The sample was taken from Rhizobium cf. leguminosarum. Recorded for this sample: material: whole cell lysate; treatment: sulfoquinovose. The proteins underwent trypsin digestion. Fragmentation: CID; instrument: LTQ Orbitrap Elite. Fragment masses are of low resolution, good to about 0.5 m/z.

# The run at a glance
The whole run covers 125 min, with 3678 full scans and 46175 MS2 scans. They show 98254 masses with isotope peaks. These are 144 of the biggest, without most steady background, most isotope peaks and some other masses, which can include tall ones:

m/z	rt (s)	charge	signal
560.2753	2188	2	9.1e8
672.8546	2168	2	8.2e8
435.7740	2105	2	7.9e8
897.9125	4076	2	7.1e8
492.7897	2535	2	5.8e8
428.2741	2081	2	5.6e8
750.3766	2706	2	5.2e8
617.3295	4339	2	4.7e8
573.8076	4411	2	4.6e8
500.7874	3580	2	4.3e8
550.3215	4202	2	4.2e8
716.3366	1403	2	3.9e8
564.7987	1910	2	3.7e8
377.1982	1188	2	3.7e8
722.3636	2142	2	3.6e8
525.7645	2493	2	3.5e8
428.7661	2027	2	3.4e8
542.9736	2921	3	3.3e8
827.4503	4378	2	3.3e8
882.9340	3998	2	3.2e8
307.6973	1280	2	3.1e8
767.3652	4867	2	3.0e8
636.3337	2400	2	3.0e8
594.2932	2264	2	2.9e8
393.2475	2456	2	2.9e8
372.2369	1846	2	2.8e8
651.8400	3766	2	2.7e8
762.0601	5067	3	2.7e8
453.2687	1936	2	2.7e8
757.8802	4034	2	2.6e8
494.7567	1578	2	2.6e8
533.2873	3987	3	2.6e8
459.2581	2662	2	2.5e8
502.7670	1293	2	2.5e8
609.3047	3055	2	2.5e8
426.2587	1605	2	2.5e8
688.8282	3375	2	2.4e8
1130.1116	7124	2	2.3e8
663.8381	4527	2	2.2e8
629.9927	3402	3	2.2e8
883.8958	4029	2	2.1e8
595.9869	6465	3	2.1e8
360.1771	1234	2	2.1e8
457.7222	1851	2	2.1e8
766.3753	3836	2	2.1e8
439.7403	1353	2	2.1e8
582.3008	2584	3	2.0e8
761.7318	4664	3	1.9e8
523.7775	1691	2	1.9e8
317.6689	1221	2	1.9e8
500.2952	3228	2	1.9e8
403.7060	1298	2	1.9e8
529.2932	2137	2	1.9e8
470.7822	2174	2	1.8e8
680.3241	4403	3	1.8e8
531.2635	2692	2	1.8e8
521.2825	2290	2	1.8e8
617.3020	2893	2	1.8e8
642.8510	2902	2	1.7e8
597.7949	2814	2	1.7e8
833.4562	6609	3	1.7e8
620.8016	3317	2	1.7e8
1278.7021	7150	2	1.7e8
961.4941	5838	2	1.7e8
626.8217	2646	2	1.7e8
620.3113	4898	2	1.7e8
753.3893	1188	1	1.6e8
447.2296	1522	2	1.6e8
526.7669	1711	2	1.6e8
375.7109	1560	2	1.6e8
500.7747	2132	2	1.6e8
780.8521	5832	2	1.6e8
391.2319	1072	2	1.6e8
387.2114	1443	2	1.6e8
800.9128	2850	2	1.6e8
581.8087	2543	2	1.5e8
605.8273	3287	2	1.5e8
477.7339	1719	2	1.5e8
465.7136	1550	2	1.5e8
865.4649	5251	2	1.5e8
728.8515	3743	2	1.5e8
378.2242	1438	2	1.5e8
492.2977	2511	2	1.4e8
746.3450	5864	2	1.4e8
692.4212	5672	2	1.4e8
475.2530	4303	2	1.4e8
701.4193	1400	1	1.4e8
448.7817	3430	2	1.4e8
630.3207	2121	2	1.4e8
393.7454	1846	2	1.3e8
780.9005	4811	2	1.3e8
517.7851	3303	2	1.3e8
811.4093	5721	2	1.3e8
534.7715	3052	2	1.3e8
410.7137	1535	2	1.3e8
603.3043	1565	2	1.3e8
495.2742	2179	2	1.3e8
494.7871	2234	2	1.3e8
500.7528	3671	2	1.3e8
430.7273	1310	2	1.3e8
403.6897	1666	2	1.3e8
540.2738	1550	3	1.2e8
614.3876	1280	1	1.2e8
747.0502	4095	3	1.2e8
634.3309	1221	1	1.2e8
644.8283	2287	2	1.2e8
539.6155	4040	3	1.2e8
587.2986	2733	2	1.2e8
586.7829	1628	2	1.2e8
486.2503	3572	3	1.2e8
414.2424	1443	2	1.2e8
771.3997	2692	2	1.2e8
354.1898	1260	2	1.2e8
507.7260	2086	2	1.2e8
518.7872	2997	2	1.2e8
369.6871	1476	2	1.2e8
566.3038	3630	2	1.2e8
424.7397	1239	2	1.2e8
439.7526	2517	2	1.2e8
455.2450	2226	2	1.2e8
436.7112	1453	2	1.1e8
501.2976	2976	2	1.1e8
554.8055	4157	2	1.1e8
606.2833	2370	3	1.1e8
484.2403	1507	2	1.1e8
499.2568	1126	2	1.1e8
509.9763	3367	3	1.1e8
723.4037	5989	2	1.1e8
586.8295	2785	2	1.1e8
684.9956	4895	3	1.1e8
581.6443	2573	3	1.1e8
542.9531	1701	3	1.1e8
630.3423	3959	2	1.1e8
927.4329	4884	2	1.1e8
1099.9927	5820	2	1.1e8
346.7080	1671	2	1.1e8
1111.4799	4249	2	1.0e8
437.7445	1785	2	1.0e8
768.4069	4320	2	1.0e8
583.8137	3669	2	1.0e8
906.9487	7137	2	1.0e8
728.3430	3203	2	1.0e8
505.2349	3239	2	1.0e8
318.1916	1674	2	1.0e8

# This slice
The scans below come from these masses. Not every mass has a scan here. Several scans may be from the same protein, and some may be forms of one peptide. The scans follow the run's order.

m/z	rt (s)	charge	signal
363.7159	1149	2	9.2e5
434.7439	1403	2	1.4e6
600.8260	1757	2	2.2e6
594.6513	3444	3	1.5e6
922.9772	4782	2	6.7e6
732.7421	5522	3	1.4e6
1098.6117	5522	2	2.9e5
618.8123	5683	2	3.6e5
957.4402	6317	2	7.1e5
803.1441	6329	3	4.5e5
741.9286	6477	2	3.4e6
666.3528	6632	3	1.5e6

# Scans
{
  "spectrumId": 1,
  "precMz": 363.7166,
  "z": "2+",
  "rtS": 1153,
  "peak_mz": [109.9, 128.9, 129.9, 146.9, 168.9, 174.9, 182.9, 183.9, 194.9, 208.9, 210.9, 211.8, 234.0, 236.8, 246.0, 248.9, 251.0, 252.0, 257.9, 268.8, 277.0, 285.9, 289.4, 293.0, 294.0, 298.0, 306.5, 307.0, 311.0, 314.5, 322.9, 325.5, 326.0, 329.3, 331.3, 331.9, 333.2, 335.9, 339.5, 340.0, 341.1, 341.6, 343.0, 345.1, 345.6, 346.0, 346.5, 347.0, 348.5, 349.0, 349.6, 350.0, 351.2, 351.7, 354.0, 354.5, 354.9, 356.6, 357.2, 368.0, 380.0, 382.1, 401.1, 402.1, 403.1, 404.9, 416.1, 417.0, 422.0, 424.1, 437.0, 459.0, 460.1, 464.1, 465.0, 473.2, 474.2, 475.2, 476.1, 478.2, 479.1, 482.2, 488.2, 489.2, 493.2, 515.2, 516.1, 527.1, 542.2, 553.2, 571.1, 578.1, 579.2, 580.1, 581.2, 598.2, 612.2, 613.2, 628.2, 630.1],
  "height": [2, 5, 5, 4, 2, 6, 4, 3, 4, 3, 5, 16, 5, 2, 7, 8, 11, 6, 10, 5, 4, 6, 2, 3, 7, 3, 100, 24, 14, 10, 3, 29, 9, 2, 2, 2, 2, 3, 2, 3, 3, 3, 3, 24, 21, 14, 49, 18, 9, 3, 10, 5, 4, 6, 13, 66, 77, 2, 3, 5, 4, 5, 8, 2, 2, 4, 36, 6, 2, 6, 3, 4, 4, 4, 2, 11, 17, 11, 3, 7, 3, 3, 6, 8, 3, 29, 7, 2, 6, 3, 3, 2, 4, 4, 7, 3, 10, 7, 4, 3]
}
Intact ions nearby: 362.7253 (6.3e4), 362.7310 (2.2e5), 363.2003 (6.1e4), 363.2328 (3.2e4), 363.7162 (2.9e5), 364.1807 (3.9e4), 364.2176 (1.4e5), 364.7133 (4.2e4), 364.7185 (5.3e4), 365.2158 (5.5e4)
Peak labels:
* 174.9 = y1+
* 246.0 = y2+
* 345.1 = y3+
* 416.1 = y4+
* 515.2 = y5+
* 612.2 = y6+
* 306.5 = y6++
* 211.8 = b2+
* 311.0 = b3+
* 382.1 = b4+
* 194.9 = b2-NH3+
* 293.0 = b3-H2O+
* 294.0 = b3-NH3+
* 464.1 = b5-NH3+
* 354.9 = prec-H2O++
* 417.0 = y4+ isotope
* 516.1 = y5+ isotope
Likeliest peptide: NPVAVAR, probability 75%
Source protein: a variant or close relative of UDP-N-acetylglucosamine--N-acetylmuramyl-(pentapeptide) pyrophosphoryl-undecaprenol N-acetylglucosamine transferase (murG, A0A7Y2W6N6, Rhizobium laguerreae), if the peptide is right

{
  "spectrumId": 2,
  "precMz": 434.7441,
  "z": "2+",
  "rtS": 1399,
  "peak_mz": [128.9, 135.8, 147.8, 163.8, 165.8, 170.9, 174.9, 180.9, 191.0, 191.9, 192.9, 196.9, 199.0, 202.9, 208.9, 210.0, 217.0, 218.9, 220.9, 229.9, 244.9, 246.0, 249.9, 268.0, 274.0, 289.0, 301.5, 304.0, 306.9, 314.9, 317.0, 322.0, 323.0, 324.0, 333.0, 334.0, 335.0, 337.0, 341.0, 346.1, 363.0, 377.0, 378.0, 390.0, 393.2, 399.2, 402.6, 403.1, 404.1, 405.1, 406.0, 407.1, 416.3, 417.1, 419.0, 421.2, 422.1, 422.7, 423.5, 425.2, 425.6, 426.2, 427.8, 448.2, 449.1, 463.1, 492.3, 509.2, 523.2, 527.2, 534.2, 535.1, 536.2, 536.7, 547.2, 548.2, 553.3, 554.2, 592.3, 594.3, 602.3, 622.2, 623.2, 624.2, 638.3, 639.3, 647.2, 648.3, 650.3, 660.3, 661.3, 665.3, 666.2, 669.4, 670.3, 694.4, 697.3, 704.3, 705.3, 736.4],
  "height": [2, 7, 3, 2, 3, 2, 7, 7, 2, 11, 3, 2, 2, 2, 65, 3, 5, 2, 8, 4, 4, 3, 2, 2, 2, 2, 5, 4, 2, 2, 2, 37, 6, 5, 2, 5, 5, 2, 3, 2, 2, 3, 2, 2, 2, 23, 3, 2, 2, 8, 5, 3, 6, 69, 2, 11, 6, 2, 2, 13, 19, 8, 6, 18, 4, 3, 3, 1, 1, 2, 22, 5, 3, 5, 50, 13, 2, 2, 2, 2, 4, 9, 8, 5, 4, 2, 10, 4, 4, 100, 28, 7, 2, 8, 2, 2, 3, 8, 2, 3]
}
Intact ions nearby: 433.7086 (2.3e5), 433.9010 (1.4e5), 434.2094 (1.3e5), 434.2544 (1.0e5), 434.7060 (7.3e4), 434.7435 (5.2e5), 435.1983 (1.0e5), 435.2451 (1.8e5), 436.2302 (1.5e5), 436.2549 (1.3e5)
Peak labels:
* 448.2 = y3+
* 547.2 = y4+
* 660.3 = y5+
* 399.2 = y6++
* 208.9 = b2+
* 322.0 = b3+
* 421.2 = b4+
* 534.2 = b5+
* 694.4 = b6+
* 304.0 = b3-H2O+
* 425.6 = prec-H2O++
* 449.1 = y3+ isotope
* 535.1 = b5+ isotope
* 548.2 = y4+ isotope
* 661.3 = y5+ isotope
Likeliest peptide: AHLVIC[Carbamidomethyl]R, probability 99%
Source protein: UDP-N-acetylglucosamine--N-acetylmuramyl-(pentapeptide) pyrophosphoryl-undecaprenol N-acetylglucosamine transferase (murG, A0A7Y2W6N6, Rhizobium laguerreae)

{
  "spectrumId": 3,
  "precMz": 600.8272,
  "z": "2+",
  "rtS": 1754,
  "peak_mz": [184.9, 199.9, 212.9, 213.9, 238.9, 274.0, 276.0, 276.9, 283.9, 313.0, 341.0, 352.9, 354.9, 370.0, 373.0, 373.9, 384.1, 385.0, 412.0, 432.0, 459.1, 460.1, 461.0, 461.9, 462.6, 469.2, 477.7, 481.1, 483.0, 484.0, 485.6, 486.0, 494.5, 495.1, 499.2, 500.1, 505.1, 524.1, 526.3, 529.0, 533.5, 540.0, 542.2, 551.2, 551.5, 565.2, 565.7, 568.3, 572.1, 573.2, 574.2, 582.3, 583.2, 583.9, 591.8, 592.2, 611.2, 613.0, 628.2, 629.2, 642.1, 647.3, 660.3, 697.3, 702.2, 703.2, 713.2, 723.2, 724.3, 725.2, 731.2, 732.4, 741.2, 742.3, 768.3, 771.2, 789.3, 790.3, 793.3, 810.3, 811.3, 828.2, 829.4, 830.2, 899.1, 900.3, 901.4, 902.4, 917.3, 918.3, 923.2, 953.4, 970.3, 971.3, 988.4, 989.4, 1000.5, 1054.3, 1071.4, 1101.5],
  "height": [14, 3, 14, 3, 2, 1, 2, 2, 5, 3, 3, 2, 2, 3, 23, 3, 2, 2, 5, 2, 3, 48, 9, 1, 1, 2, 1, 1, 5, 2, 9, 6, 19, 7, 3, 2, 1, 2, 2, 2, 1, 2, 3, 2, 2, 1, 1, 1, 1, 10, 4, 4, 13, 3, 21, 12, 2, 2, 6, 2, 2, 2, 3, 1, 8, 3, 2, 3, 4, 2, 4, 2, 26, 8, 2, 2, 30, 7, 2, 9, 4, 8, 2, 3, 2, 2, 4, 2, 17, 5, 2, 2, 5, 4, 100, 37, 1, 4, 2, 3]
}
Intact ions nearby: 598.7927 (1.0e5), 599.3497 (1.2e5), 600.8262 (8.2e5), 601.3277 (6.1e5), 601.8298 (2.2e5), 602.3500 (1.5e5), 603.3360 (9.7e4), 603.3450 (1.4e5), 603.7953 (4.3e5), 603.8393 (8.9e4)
Peak labels:
* 373.0 = y3+
* 460.1 = y4+
* 573.2 = y5+
* 702.2 = y6+
* 789.3 = y7+
* 917.3 = y8+
* 459.1 = y8++
* 988.4 = y9+
* 494.5 = y9++
* 1101.5 = y10+
* 551.2 = y10++
* 212.9 = b2+
* 412.0 = b4+
* 499.2 = b5+
* 628.2 = b6+
* 741.2 = b7+
* 828.2 = b8+
* 1054.3 = b10+
* 900.3 = y8-NH3+
* 970.3 = y9-H2O+
* 485.6 = y9-H2O++
* 611.2 = b6-NH3+
* 723.2 = b7-H2O+
* 724.3 = b7-NH3+
* 810.3 = b8-H2O+
* 184.9 = a2+
* 591.8 = prec-H2O++
* 373.9 = y3+ isotope
* 461.0 = y4+ isotope
* 574.2 = y5+ isotope
* 629.2 = b6+ isotope
* 703.2 = y6+ isotope
* 742.3 = b7+ isotope
* 790.3 = y7+ isotope
* 829.4 = b8+ isotope
* 918.3 = y8+ isotope
* 989.4 = y9+ isotope
Likeliest peptide: VIAQSELSPEK, probability 99%
Source protein: UDP-N-acetylglucosamine--N-acetylmuramyl-(pentapeptide) pyrophosphoryl-undecaprenol N-acetylglucosamine transferase (murG, A0A7Y2W6N6, Rhizobium laguerreae)

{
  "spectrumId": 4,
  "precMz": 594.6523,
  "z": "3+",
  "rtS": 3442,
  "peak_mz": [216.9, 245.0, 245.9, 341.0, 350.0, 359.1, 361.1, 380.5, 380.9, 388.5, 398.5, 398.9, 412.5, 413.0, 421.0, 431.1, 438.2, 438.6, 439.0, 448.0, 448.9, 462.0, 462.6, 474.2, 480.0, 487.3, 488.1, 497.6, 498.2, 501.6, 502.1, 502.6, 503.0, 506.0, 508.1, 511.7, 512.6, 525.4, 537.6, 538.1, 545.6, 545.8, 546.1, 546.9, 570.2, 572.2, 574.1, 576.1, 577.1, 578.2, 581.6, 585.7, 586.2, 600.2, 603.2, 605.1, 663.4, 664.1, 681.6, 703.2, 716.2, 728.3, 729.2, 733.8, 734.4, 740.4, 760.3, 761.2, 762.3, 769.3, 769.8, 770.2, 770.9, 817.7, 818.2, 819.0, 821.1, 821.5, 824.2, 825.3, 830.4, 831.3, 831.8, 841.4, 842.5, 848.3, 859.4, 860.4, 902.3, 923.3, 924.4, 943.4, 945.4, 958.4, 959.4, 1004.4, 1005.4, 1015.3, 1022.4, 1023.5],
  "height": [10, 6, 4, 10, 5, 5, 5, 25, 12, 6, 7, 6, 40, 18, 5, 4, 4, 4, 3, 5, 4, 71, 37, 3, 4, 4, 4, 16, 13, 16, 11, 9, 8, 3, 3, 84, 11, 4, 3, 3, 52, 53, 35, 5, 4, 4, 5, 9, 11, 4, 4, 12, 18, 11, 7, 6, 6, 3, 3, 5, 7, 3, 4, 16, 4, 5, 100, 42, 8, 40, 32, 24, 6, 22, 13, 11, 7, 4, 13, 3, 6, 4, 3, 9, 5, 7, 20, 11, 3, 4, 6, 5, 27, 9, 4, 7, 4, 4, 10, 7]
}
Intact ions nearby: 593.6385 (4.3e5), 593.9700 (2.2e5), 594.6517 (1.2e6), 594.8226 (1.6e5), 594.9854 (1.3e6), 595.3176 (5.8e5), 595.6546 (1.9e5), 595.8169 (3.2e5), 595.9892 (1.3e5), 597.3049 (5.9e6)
Peak labels:
* 576.1 = y6+
* 663.4 = y7+
* 760.3 = y8+
* 380.5 = y8++
* 859.4 = y9+
* 958.4 = y10+
* 733.8 = y14++
* 769.3 = y15++
* 817.7 = y16++
* 545.8 = y16+++
* 245.0 = b2+
* 574.1 = b5+
* 824.2 = b7+
* 412.5 = b7++
* 923.3 = b8+
* 462.0 = b8++
* 1022.4 = b9+
* 511.7 = b9++
* 761.2 = y8+ isotope
* 825.3 = b7+ isotope
* 860.4 = y9+ isotope
* 959.4 = y10+ isotope
* 1023.5 = b9+ isotope
Likeliest peptide: FPAEEIHVVPSATIGSK, probability 99%
Source protein: UDP-N-acetylglucosamine--N-acetylmuramyl-(pentapeptide) pyrophosphoryl-undecaprenol N-acetylglucosamine transferase (murG, A0A7Y2W6N6, Rhizobium laguerreae)

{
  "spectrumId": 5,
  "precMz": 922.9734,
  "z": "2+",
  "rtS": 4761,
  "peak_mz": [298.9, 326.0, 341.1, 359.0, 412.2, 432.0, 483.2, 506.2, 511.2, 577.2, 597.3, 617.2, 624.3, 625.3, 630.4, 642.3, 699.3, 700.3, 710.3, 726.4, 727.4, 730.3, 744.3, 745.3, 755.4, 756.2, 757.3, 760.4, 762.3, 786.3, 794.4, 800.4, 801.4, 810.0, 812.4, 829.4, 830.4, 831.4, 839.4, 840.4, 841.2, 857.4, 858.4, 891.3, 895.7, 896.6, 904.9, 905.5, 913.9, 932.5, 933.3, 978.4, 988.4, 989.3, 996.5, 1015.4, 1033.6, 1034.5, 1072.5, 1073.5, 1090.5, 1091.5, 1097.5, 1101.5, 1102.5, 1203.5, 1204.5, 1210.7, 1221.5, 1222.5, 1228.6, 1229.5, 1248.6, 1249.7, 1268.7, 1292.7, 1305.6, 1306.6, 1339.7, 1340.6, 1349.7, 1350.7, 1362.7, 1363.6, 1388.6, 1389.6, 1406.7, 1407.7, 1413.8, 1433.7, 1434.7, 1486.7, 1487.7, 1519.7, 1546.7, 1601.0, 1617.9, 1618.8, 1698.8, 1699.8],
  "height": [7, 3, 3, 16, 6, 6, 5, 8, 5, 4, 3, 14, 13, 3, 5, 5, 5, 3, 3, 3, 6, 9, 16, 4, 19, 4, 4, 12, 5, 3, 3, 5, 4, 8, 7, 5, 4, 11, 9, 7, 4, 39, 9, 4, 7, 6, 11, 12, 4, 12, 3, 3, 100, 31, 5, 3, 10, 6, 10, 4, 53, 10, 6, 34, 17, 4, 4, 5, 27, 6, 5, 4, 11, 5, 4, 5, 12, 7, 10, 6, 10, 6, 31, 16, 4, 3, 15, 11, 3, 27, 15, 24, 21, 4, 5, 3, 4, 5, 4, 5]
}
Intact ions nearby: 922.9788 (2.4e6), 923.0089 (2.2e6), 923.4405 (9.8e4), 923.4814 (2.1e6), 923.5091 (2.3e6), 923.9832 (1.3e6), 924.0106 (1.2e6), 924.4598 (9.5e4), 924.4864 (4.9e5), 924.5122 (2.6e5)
Peak labels:
* 359.0 = y3+
* 506.2 = y4+
* 577.2 = y5+
* 762.3 = y8+
* 891.3 = y9+
* 988.4 = y10+
* 1101.5 = y11+
* 1248.6 = y12+
* 1305.6 = y13+
* 1362.7 = y14+
* 1433.7 = y15+
* 1546.7 = y16+
* 1617.9 = y17+
* 412.2 = b4+
* 483.2 = b5+
* 597.3 = b7+
* 744.3 = b8+
* 857.4 = b9+
* 1268.7 = b14+
* 1339.7 = b15+
* 1486.7 = b16+
* 1698.8 = b18+
* 341.1 = y3-H2O+
* 630.4 = y6-H2O+
* 726.4 = b8-H2O+
* 727.4 = b8-NH3+
* 839.4 = b9-H2O+
* 829.4 = a9+
* 858.4 = b9+ isotope
* 989.3 = y10+ isotope
* 1102.5 = y11+ isotope
* 1249.7 = y12+ isotope
* 1306.6 = y13+ isotope
* 1340.6 = b15+ isotope
* 1363.6 = y14+ isotope
* 1434.7 = y15+ isotope
* 1487.7 = b16+ isotope
* 1618.8 = y17+ isotope
* 1699.8 = b18+ isotope
Likeliest peptide: VQAIAGGFLPEGGAAFPDK, probability 90%
Source protein: UDP-N-acetylglucosamine--N-acetylmuramyl-(pentapeptide) pyrophosphoryl-undecaprenol N-acetylglucosamine transferase (murG, A0A7Y2W6N6, Rhizobium laguerreae)

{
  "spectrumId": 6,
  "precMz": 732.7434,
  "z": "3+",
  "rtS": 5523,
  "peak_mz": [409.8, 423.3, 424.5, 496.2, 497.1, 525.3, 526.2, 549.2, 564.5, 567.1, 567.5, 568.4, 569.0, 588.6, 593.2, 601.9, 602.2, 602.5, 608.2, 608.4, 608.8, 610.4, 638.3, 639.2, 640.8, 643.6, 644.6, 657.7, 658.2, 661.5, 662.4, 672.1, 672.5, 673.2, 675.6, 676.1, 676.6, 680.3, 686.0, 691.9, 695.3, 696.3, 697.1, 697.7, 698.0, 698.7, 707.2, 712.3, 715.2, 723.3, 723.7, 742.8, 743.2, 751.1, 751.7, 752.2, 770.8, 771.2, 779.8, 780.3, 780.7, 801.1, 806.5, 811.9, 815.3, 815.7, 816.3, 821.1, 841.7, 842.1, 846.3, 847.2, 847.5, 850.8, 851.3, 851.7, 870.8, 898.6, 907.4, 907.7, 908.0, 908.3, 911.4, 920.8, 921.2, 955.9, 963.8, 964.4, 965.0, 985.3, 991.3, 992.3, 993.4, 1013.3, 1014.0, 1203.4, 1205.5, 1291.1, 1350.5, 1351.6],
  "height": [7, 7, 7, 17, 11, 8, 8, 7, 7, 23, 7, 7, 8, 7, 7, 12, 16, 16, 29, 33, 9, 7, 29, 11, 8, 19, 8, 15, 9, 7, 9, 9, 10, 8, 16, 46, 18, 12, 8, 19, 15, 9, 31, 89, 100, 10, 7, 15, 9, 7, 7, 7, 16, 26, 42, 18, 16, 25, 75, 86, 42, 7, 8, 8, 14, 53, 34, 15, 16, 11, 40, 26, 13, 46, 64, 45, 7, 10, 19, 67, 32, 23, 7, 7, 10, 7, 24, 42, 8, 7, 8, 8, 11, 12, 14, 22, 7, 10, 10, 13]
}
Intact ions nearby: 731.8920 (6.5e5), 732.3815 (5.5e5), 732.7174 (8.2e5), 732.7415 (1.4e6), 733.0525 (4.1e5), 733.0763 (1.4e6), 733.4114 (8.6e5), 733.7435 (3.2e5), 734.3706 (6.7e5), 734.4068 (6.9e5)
Peak labels:
* 846.3 = y8+
* 993.4 = y9+
* 643.6 = y12++
* 672.5 = y13++
* 751.7 = y15++
* 780.3 = y16++
* 815.7 = y17++
* 851.3 = y18++
* 907.7 = y19++
* 964.4 = y20++
* 496.2 = b5+
* 567.1 = b6+
* 638.3 = b7+
* 695.3 = b8+
* 1203.4 = b14+
* 602.2 = b14++
* 1350.5 = b15+
* 675.6 = b15++
* 593.2 = b14-H2O++
* 639.2 = b7+ isotope
* 696.3 = b8+ isotope
* 847.2 = y8+ isotope
Likeliest peptide: GIVLLAAGGTGGHVFPAEALAFK, probability 99%
Source protein: UDP-N-acetylglucosamine--N-acetylmuramyl-(pentapeptide) pyrophosphoryl-undecaprenol N-acetylglucosamine transferase (murG, A0A7Y2W6N6, Rhizobium laguerreae)

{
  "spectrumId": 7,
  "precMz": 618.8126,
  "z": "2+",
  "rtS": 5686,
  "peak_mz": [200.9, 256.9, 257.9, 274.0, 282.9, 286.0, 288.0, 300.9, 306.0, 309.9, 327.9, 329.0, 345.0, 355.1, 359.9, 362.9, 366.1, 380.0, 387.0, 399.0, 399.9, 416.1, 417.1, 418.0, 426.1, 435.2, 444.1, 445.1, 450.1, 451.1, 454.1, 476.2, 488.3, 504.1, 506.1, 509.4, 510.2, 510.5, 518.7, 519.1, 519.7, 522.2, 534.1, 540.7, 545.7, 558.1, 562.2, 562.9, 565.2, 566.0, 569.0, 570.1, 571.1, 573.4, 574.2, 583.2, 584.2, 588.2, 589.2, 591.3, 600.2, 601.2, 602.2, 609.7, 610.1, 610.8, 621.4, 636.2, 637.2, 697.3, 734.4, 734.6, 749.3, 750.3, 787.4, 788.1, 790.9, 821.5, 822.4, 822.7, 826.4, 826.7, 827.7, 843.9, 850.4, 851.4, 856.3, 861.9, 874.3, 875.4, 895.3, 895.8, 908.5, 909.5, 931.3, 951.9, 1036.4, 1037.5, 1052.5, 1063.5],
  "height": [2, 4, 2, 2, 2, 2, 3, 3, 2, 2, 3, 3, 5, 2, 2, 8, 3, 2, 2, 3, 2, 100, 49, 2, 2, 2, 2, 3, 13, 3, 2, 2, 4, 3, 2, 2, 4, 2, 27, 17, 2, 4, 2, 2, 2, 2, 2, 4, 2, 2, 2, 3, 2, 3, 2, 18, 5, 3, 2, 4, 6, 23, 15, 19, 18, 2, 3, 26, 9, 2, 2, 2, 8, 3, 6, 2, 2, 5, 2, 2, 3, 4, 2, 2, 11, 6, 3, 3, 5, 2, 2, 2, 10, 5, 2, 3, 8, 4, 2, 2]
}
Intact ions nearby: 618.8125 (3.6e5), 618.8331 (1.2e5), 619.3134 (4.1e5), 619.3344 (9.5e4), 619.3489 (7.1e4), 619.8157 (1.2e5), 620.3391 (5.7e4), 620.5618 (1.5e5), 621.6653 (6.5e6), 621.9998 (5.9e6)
Peak labels:
* 306.0 = y2+
* 450.1 = y4+
* 636.2 = y5+
* 749.3 = y6+
* 850.4 = y7+
* 1036.4 = y8+
* 518.7 = y8++
* 488.3 = b4+
* 601.2 = b5+
* 787.4 = b6+
* 874.3 = b7+
* 288.0 = y2-H2O+
* 583.2 = b5-H2O+
* 856.3 = b7-H2O+
* 609.7 = prec-H2O++
* 451.1 = y4+ isotope
* 584.2 = b5-H2O+ isotope
* 637.2 = y5+ isotope
* 750.3 = y6+ isotope
* 851.4 = y7+ isotope
* 875.4 = b7+ isotope
* 1037.5 = y8+ isotope
Likeliest peptide: SLWTLWSGMR, probability 99%
Source protein: UDP-N-acetylglucosamine--N-acetylmuramyl-(pentapeptide) pyrophosphoryl-undecaprenol N-acetylglucosamine transferase (murG, A0A7Y2W6N6, Rhizobium laguerreae)

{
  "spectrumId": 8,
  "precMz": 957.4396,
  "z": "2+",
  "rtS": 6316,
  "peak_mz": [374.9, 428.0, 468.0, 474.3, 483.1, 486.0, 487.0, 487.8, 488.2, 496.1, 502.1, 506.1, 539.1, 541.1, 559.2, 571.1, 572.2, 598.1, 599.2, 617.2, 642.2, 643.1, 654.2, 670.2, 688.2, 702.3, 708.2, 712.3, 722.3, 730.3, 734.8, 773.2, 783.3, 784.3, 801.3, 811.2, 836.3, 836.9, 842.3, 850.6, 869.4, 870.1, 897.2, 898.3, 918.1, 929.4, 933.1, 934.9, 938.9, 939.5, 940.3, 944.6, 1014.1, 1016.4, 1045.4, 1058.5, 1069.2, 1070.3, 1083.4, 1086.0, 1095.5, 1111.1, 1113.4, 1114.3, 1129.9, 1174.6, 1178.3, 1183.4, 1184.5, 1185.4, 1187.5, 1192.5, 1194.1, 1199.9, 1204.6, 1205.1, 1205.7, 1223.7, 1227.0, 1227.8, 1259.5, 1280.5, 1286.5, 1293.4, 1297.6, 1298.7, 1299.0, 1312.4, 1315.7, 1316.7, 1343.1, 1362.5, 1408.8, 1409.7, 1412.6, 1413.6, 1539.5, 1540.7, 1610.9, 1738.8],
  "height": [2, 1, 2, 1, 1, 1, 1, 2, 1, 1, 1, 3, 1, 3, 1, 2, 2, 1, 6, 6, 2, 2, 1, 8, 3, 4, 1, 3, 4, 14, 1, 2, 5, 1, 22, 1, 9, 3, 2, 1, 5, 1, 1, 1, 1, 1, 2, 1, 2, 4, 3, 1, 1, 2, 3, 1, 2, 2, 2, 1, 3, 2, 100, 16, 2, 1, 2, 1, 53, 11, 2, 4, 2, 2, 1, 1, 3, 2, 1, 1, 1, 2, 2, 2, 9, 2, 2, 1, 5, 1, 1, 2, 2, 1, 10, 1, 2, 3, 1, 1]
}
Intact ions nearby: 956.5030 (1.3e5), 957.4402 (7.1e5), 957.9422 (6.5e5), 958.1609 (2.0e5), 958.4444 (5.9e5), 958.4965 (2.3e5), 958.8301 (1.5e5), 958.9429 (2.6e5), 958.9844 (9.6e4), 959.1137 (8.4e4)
Peak labels:
* 506.1 = y4+
* 722.3 = y6+
* 869.4 = y7+
* 1016.4 = y8+
* 1113.4 = y9+
* 1184.5 = y10+
* 1297.6 = y11+
* 1412.6 = y12+
* 1540.7 = y14+
* 836.3 = y15++
* 617.2 = b6+
* 730.3 = b7+
* 801.3 = b8+
* 1045.4 = b10+
* 1192.5 = b11+
* 1293.4 = b12+
* 1095.5 = y9-H2O+
* 599.2 = b6-H2O+
* 712.3 = b7-H2O+
* 783.3 = b8-H2O+
* 702.3 = a7+
* 784.3 = b8-H2O+ isotope
* 1114.3 = y9+ isotope
* 1185.4 = y10+ isotope
* 1298.7 = y11+ isotope
* 1413.6 = y12+ isotope
Likeliest peptide: LEMGADIAPFFTDMAER, probability 99%
Source protein: UDP-N-acetylglucosamine--N-acetylmuramyl-(pentapeptide) pyrophosphoryl-undecaprenol N-acetylglucosamine transferase (murG, A0A7Y2W6N6, Rhizobium laguerreae)

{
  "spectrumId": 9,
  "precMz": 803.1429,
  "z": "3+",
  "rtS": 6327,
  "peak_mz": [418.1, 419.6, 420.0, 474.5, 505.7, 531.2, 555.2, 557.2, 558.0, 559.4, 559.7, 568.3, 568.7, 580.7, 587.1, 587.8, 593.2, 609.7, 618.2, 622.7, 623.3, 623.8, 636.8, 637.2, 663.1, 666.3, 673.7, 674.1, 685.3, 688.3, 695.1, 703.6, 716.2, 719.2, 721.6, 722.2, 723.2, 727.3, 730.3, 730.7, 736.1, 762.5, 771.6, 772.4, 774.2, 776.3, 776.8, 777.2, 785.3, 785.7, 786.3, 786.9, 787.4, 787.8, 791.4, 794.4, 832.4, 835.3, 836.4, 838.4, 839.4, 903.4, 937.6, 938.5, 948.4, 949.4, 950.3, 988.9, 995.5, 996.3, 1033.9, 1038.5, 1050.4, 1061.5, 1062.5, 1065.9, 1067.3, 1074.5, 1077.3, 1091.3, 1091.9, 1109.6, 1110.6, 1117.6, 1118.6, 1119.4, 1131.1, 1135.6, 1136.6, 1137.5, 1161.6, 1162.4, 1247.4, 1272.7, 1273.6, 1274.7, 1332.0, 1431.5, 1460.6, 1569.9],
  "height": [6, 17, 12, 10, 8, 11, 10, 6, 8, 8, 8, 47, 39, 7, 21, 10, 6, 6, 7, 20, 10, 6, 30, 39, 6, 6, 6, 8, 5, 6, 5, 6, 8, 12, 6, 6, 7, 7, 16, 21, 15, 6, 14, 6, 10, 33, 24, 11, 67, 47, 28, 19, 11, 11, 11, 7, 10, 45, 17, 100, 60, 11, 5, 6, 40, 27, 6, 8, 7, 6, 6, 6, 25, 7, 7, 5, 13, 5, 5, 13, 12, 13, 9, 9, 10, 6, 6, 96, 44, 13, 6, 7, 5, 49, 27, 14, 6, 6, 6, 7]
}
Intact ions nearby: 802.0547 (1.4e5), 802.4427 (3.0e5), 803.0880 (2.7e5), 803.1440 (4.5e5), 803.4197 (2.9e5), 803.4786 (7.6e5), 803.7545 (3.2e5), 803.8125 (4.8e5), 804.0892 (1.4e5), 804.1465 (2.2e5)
Peak labels:
* 418.1 = y4+
* 531.2 = y5+
* 838.4 = y8+
* 419.6 = y8++
* 937.6 = y9+
* 1038.5 = y10+
* 1135.6 = y11+
* 568.3 = y11++
* 593.2 = b5+
* 791.4 = b7+
* 1109.6 = b11+
* 555.2 = b11++
* 1272.7 = b12+
* 637.2 = b12++
* 685.3 = b13++
* 736.1 = b14++
* 1569.9 = b15+
* 785.3 = b15++
* 1118.6 = y11-NH3+
* 771.6 = y15-H2O++
* 776.3 = b15-H2O++
* 1117.6 = b22++ or y11-H2O+
* 839.4 = y8+ isotope
* 1110.6 = b11+ isotope
* 1119.4 = y11-NH3+ isotope
* 1136.6 = y11+ isotope
* 1273.6 = b12+ isotope
Likeliest peptide: LRPIIVVGFGGYPTVPPLLAATR, probability 99%
Source protein: UDP-N-acetylglucosamine--N-acetylmuramyl-(pentapeptide) pyrophosphoryl-undecaprenol N-acetylglucosamine transferase (murG, A0A7Y2W6N6, Rhizobium laguerreae)

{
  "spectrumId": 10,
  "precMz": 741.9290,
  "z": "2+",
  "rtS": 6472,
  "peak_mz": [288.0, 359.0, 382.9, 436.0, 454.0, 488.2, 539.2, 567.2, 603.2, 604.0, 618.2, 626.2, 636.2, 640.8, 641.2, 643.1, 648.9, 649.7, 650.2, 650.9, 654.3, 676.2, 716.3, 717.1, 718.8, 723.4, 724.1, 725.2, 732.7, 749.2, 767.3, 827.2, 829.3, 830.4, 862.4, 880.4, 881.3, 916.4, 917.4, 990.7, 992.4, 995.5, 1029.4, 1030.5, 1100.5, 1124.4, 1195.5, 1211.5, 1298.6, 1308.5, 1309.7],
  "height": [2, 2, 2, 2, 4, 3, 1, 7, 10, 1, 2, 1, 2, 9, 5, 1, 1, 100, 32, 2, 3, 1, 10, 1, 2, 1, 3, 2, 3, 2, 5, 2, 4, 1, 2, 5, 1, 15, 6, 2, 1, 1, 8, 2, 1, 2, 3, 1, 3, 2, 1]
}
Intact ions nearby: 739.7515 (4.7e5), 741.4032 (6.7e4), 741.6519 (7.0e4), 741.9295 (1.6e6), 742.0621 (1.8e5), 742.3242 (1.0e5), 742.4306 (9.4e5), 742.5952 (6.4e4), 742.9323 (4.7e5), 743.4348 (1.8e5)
Peak labels:
* 288.0 = y2+
* 488.2 = y4+
* 603.2 = y5+
* 716.3 = y6+
* 829.3 = y7+
* 916.4 = y8+
* 1029.4 = y9+
* 1298.6 = y12+
* 649.7 = y12++
* 454.0 = b5+
* 567.2 = b6+
* 654.3 = b7+
* 767.3 = b8+
* 880.4 = b9+
* 1195.5 = b12+
* 1308.5 = b13+
* 640.8 = y12-H2O++
* 749.2 = b8-H2O+
* 732.7 = prec-H2O++
* 604.0 = y5+ isotope
* 717.1 = y6+ isotope
* 830.4 = y7+ isotope
* 881.3 = b9+ isotope
* 917.4 = y8+ isotope
* 1030.5 = y9+ isotope
* 1309.7 = b13+ isotope
Likeliest peptide: ALPTAISLLDEALR, probability 99%
Source protein: UDP-N-acetylglucosamine--N-acetylmuramyl-(pentapeptide) pyrophosphoryl-undecaprenol N-acetylglucosamine transferase (murG, A0A7Y2W6N6, Rhizobium laguerreae)

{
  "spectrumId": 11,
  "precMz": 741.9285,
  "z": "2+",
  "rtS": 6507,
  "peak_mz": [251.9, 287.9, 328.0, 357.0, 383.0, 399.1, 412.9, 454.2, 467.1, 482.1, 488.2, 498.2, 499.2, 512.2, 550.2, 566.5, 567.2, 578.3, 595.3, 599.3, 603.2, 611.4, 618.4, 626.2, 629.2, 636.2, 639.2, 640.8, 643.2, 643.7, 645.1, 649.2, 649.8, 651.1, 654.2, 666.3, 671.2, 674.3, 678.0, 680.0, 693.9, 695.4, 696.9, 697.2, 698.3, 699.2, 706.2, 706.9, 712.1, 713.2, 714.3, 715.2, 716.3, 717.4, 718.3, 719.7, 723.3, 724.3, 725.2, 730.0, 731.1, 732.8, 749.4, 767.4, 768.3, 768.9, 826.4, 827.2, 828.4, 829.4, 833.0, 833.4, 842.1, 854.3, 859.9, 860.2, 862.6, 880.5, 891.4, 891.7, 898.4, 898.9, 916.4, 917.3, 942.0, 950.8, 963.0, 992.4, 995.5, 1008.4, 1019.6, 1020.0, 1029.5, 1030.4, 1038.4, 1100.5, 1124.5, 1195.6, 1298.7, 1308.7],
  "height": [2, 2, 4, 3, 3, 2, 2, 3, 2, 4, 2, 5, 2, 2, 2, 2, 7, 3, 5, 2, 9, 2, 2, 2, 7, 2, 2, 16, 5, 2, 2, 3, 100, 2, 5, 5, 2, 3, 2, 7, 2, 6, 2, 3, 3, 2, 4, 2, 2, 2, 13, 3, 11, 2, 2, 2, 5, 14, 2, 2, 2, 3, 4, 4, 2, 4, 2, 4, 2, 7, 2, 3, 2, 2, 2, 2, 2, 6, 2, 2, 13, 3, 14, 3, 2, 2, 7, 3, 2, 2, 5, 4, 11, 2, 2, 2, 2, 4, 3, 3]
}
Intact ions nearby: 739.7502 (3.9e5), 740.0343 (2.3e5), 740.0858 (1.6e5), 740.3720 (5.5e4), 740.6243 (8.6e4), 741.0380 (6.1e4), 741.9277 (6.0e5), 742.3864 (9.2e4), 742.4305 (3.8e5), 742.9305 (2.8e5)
Same precursor as scan 10. Recurring here: scan 10's y4+, y5+, y6+, y7+, y8+, y9+, y12+ and y12++.
Peak labels:
* 488.2 = y4+
* 603.2 = y5+
* 716.3 = y6+
* 829.4 = y7+
* 916.4 = y8+
* 1029.5 = y9+
* 1100.5 = y10+
* 1298.7 = y12+
* 649.8 = y12++
* 454.2 = b5+
* 767.4 = b8+
* 880.5 = b9+
* 995.5 = b10+
* 1124.5 = b11+
* 1195.6 = b12+
* 1308.7 = b13+
* 898.4 = y8-H2O+
* 640.8 = y12-H2O++
* 636.2 = b7-H2O+
* 749.4 = b8-H2O+
* 717.4 = y6+ isotope
* 768.3 = b8+ isotope
* 917.3 = y8+ isotope
* 1030.4 = y9+ isotope
Likeliest peptide: ALPTAISLLDEALR, probability 99%
Source protein: UDP-N-acetylglucosamine--N-acetylmuramyl-(pentapeptide) pyrophosphoryl-undecaprenol N-acetylglucosamine transferase (murG, A0A7Y2W6N6, Rhizobium laguerreae)

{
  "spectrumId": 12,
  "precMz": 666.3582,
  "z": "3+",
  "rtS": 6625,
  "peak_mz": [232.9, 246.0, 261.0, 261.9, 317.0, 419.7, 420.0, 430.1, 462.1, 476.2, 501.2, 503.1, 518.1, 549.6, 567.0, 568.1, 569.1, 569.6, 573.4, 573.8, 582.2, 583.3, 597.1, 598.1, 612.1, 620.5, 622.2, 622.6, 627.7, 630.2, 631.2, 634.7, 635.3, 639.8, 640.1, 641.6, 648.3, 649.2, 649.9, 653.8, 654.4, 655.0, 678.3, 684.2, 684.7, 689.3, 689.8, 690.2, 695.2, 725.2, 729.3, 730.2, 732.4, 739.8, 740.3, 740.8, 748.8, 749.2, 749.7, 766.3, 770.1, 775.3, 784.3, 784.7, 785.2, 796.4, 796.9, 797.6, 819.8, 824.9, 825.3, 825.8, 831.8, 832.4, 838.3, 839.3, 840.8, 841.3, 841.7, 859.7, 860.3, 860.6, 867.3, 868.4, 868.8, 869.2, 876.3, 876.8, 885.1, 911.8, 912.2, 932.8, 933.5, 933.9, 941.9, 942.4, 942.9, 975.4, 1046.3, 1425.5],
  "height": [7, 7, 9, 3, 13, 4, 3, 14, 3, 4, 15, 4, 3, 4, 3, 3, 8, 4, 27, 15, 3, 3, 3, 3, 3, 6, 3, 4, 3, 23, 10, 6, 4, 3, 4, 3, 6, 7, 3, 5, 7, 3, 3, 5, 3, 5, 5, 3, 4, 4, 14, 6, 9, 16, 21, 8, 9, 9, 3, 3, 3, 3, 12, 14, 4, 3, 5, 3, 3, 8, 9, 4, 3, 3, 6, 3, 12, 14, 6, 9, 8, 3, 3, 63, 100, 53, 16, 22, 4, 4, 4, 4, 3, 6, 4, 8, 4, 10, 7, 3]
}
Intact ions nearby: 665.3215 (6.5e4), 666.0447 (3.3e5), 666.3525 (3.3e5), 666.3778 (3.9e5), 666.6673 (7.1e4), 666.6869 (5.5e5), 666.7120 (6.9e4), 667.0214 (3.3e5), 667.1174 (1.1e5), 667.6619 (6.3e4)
Peak labels:
* 246.0 = y2+
* 317.0 = y3+
* 430.1 = y4+
* 501.2 = y5+
* 630.2 = y6+
* 729.3 = y7+
* 860.3 = y8+
* 975.4 = y9+
* 1046.3 = y10+
* 725.2 = b8+
* 838.3 = b9+
* 476.2 = b10++
* 569.1 = b12++
* 634.7 = b13++
* 684.2 = b14++
* 749.2 = b15++
* 784.7 = b16++
* 841.3 = b17++
* 876.8 = b18++
* 911.8 = b19++
* 739.8 = b15-H2O++
* 631.2 = y6+ isotope
* 730.2 = y7+ isotope
* 839.3 = b9+ isotope
Likeliest peptide: AGKPDAANLLADMVEAIAAR, probability 90%
Source protein: UDP-N-acetylglucosamine--N-acetylmuramyl-(pentapeptide) pyrophosphoryl-undecaprenol N-acetylglucosamine transferase (murG, A0A7Y2W6N6, Rhizobium laguerreae)

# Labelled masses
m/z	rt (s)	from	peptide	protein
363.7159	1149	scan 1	NPVAVAR (uncertain)	a variant or close relative of murG, if the peptide is right
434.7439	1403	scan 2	AHLVIC[Carbamidomethyl]R	murG
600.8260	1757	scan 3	VIAQSELSPEK	murG
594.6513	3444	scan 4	FPAEEIHVVPSATIGSK	murG
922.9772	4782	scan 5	VQAIAGGFLPEGGAAFPDK	murG
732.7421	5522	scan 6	GIVLLAAGGTGGHVFPAEALAFK	murG
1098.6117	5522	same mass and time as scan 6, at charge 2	GIVLLAAGGTGGHVFPAEALAFK	murG
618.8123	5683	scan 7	SLWTLWSGMR	murG
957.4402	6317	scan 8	LEMGADIAPFFTDMAER	murG
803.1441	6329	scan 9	LRPIIVVGFGGYPTVPPLLAATR	murG
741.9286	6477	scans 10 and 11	ALPTAISLLDEALR	murG
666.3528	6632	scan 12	AGKPDAANLLADMVEAIAAR	murG

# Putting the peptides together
- Scans 2, 3, 4, 5, 6, 7, 8, 9, 10, 11 and 12: 10 peptides of UDP-N-acetylglucosamine--N-acetylmuramyl-(pentapeptide) pyrophosphoryl-undecaprenol N-acetylglucosamine transferase (murG, A0A7Y2W6N6, Rhizobium laguerreae). These scans cover residues 4-26, 49-65, 73-82, 91-113, 138-156, 202-215, 239-255, 259-265, 309-319 and 344-363 of its 374 residues. Scan 1 may belong here too.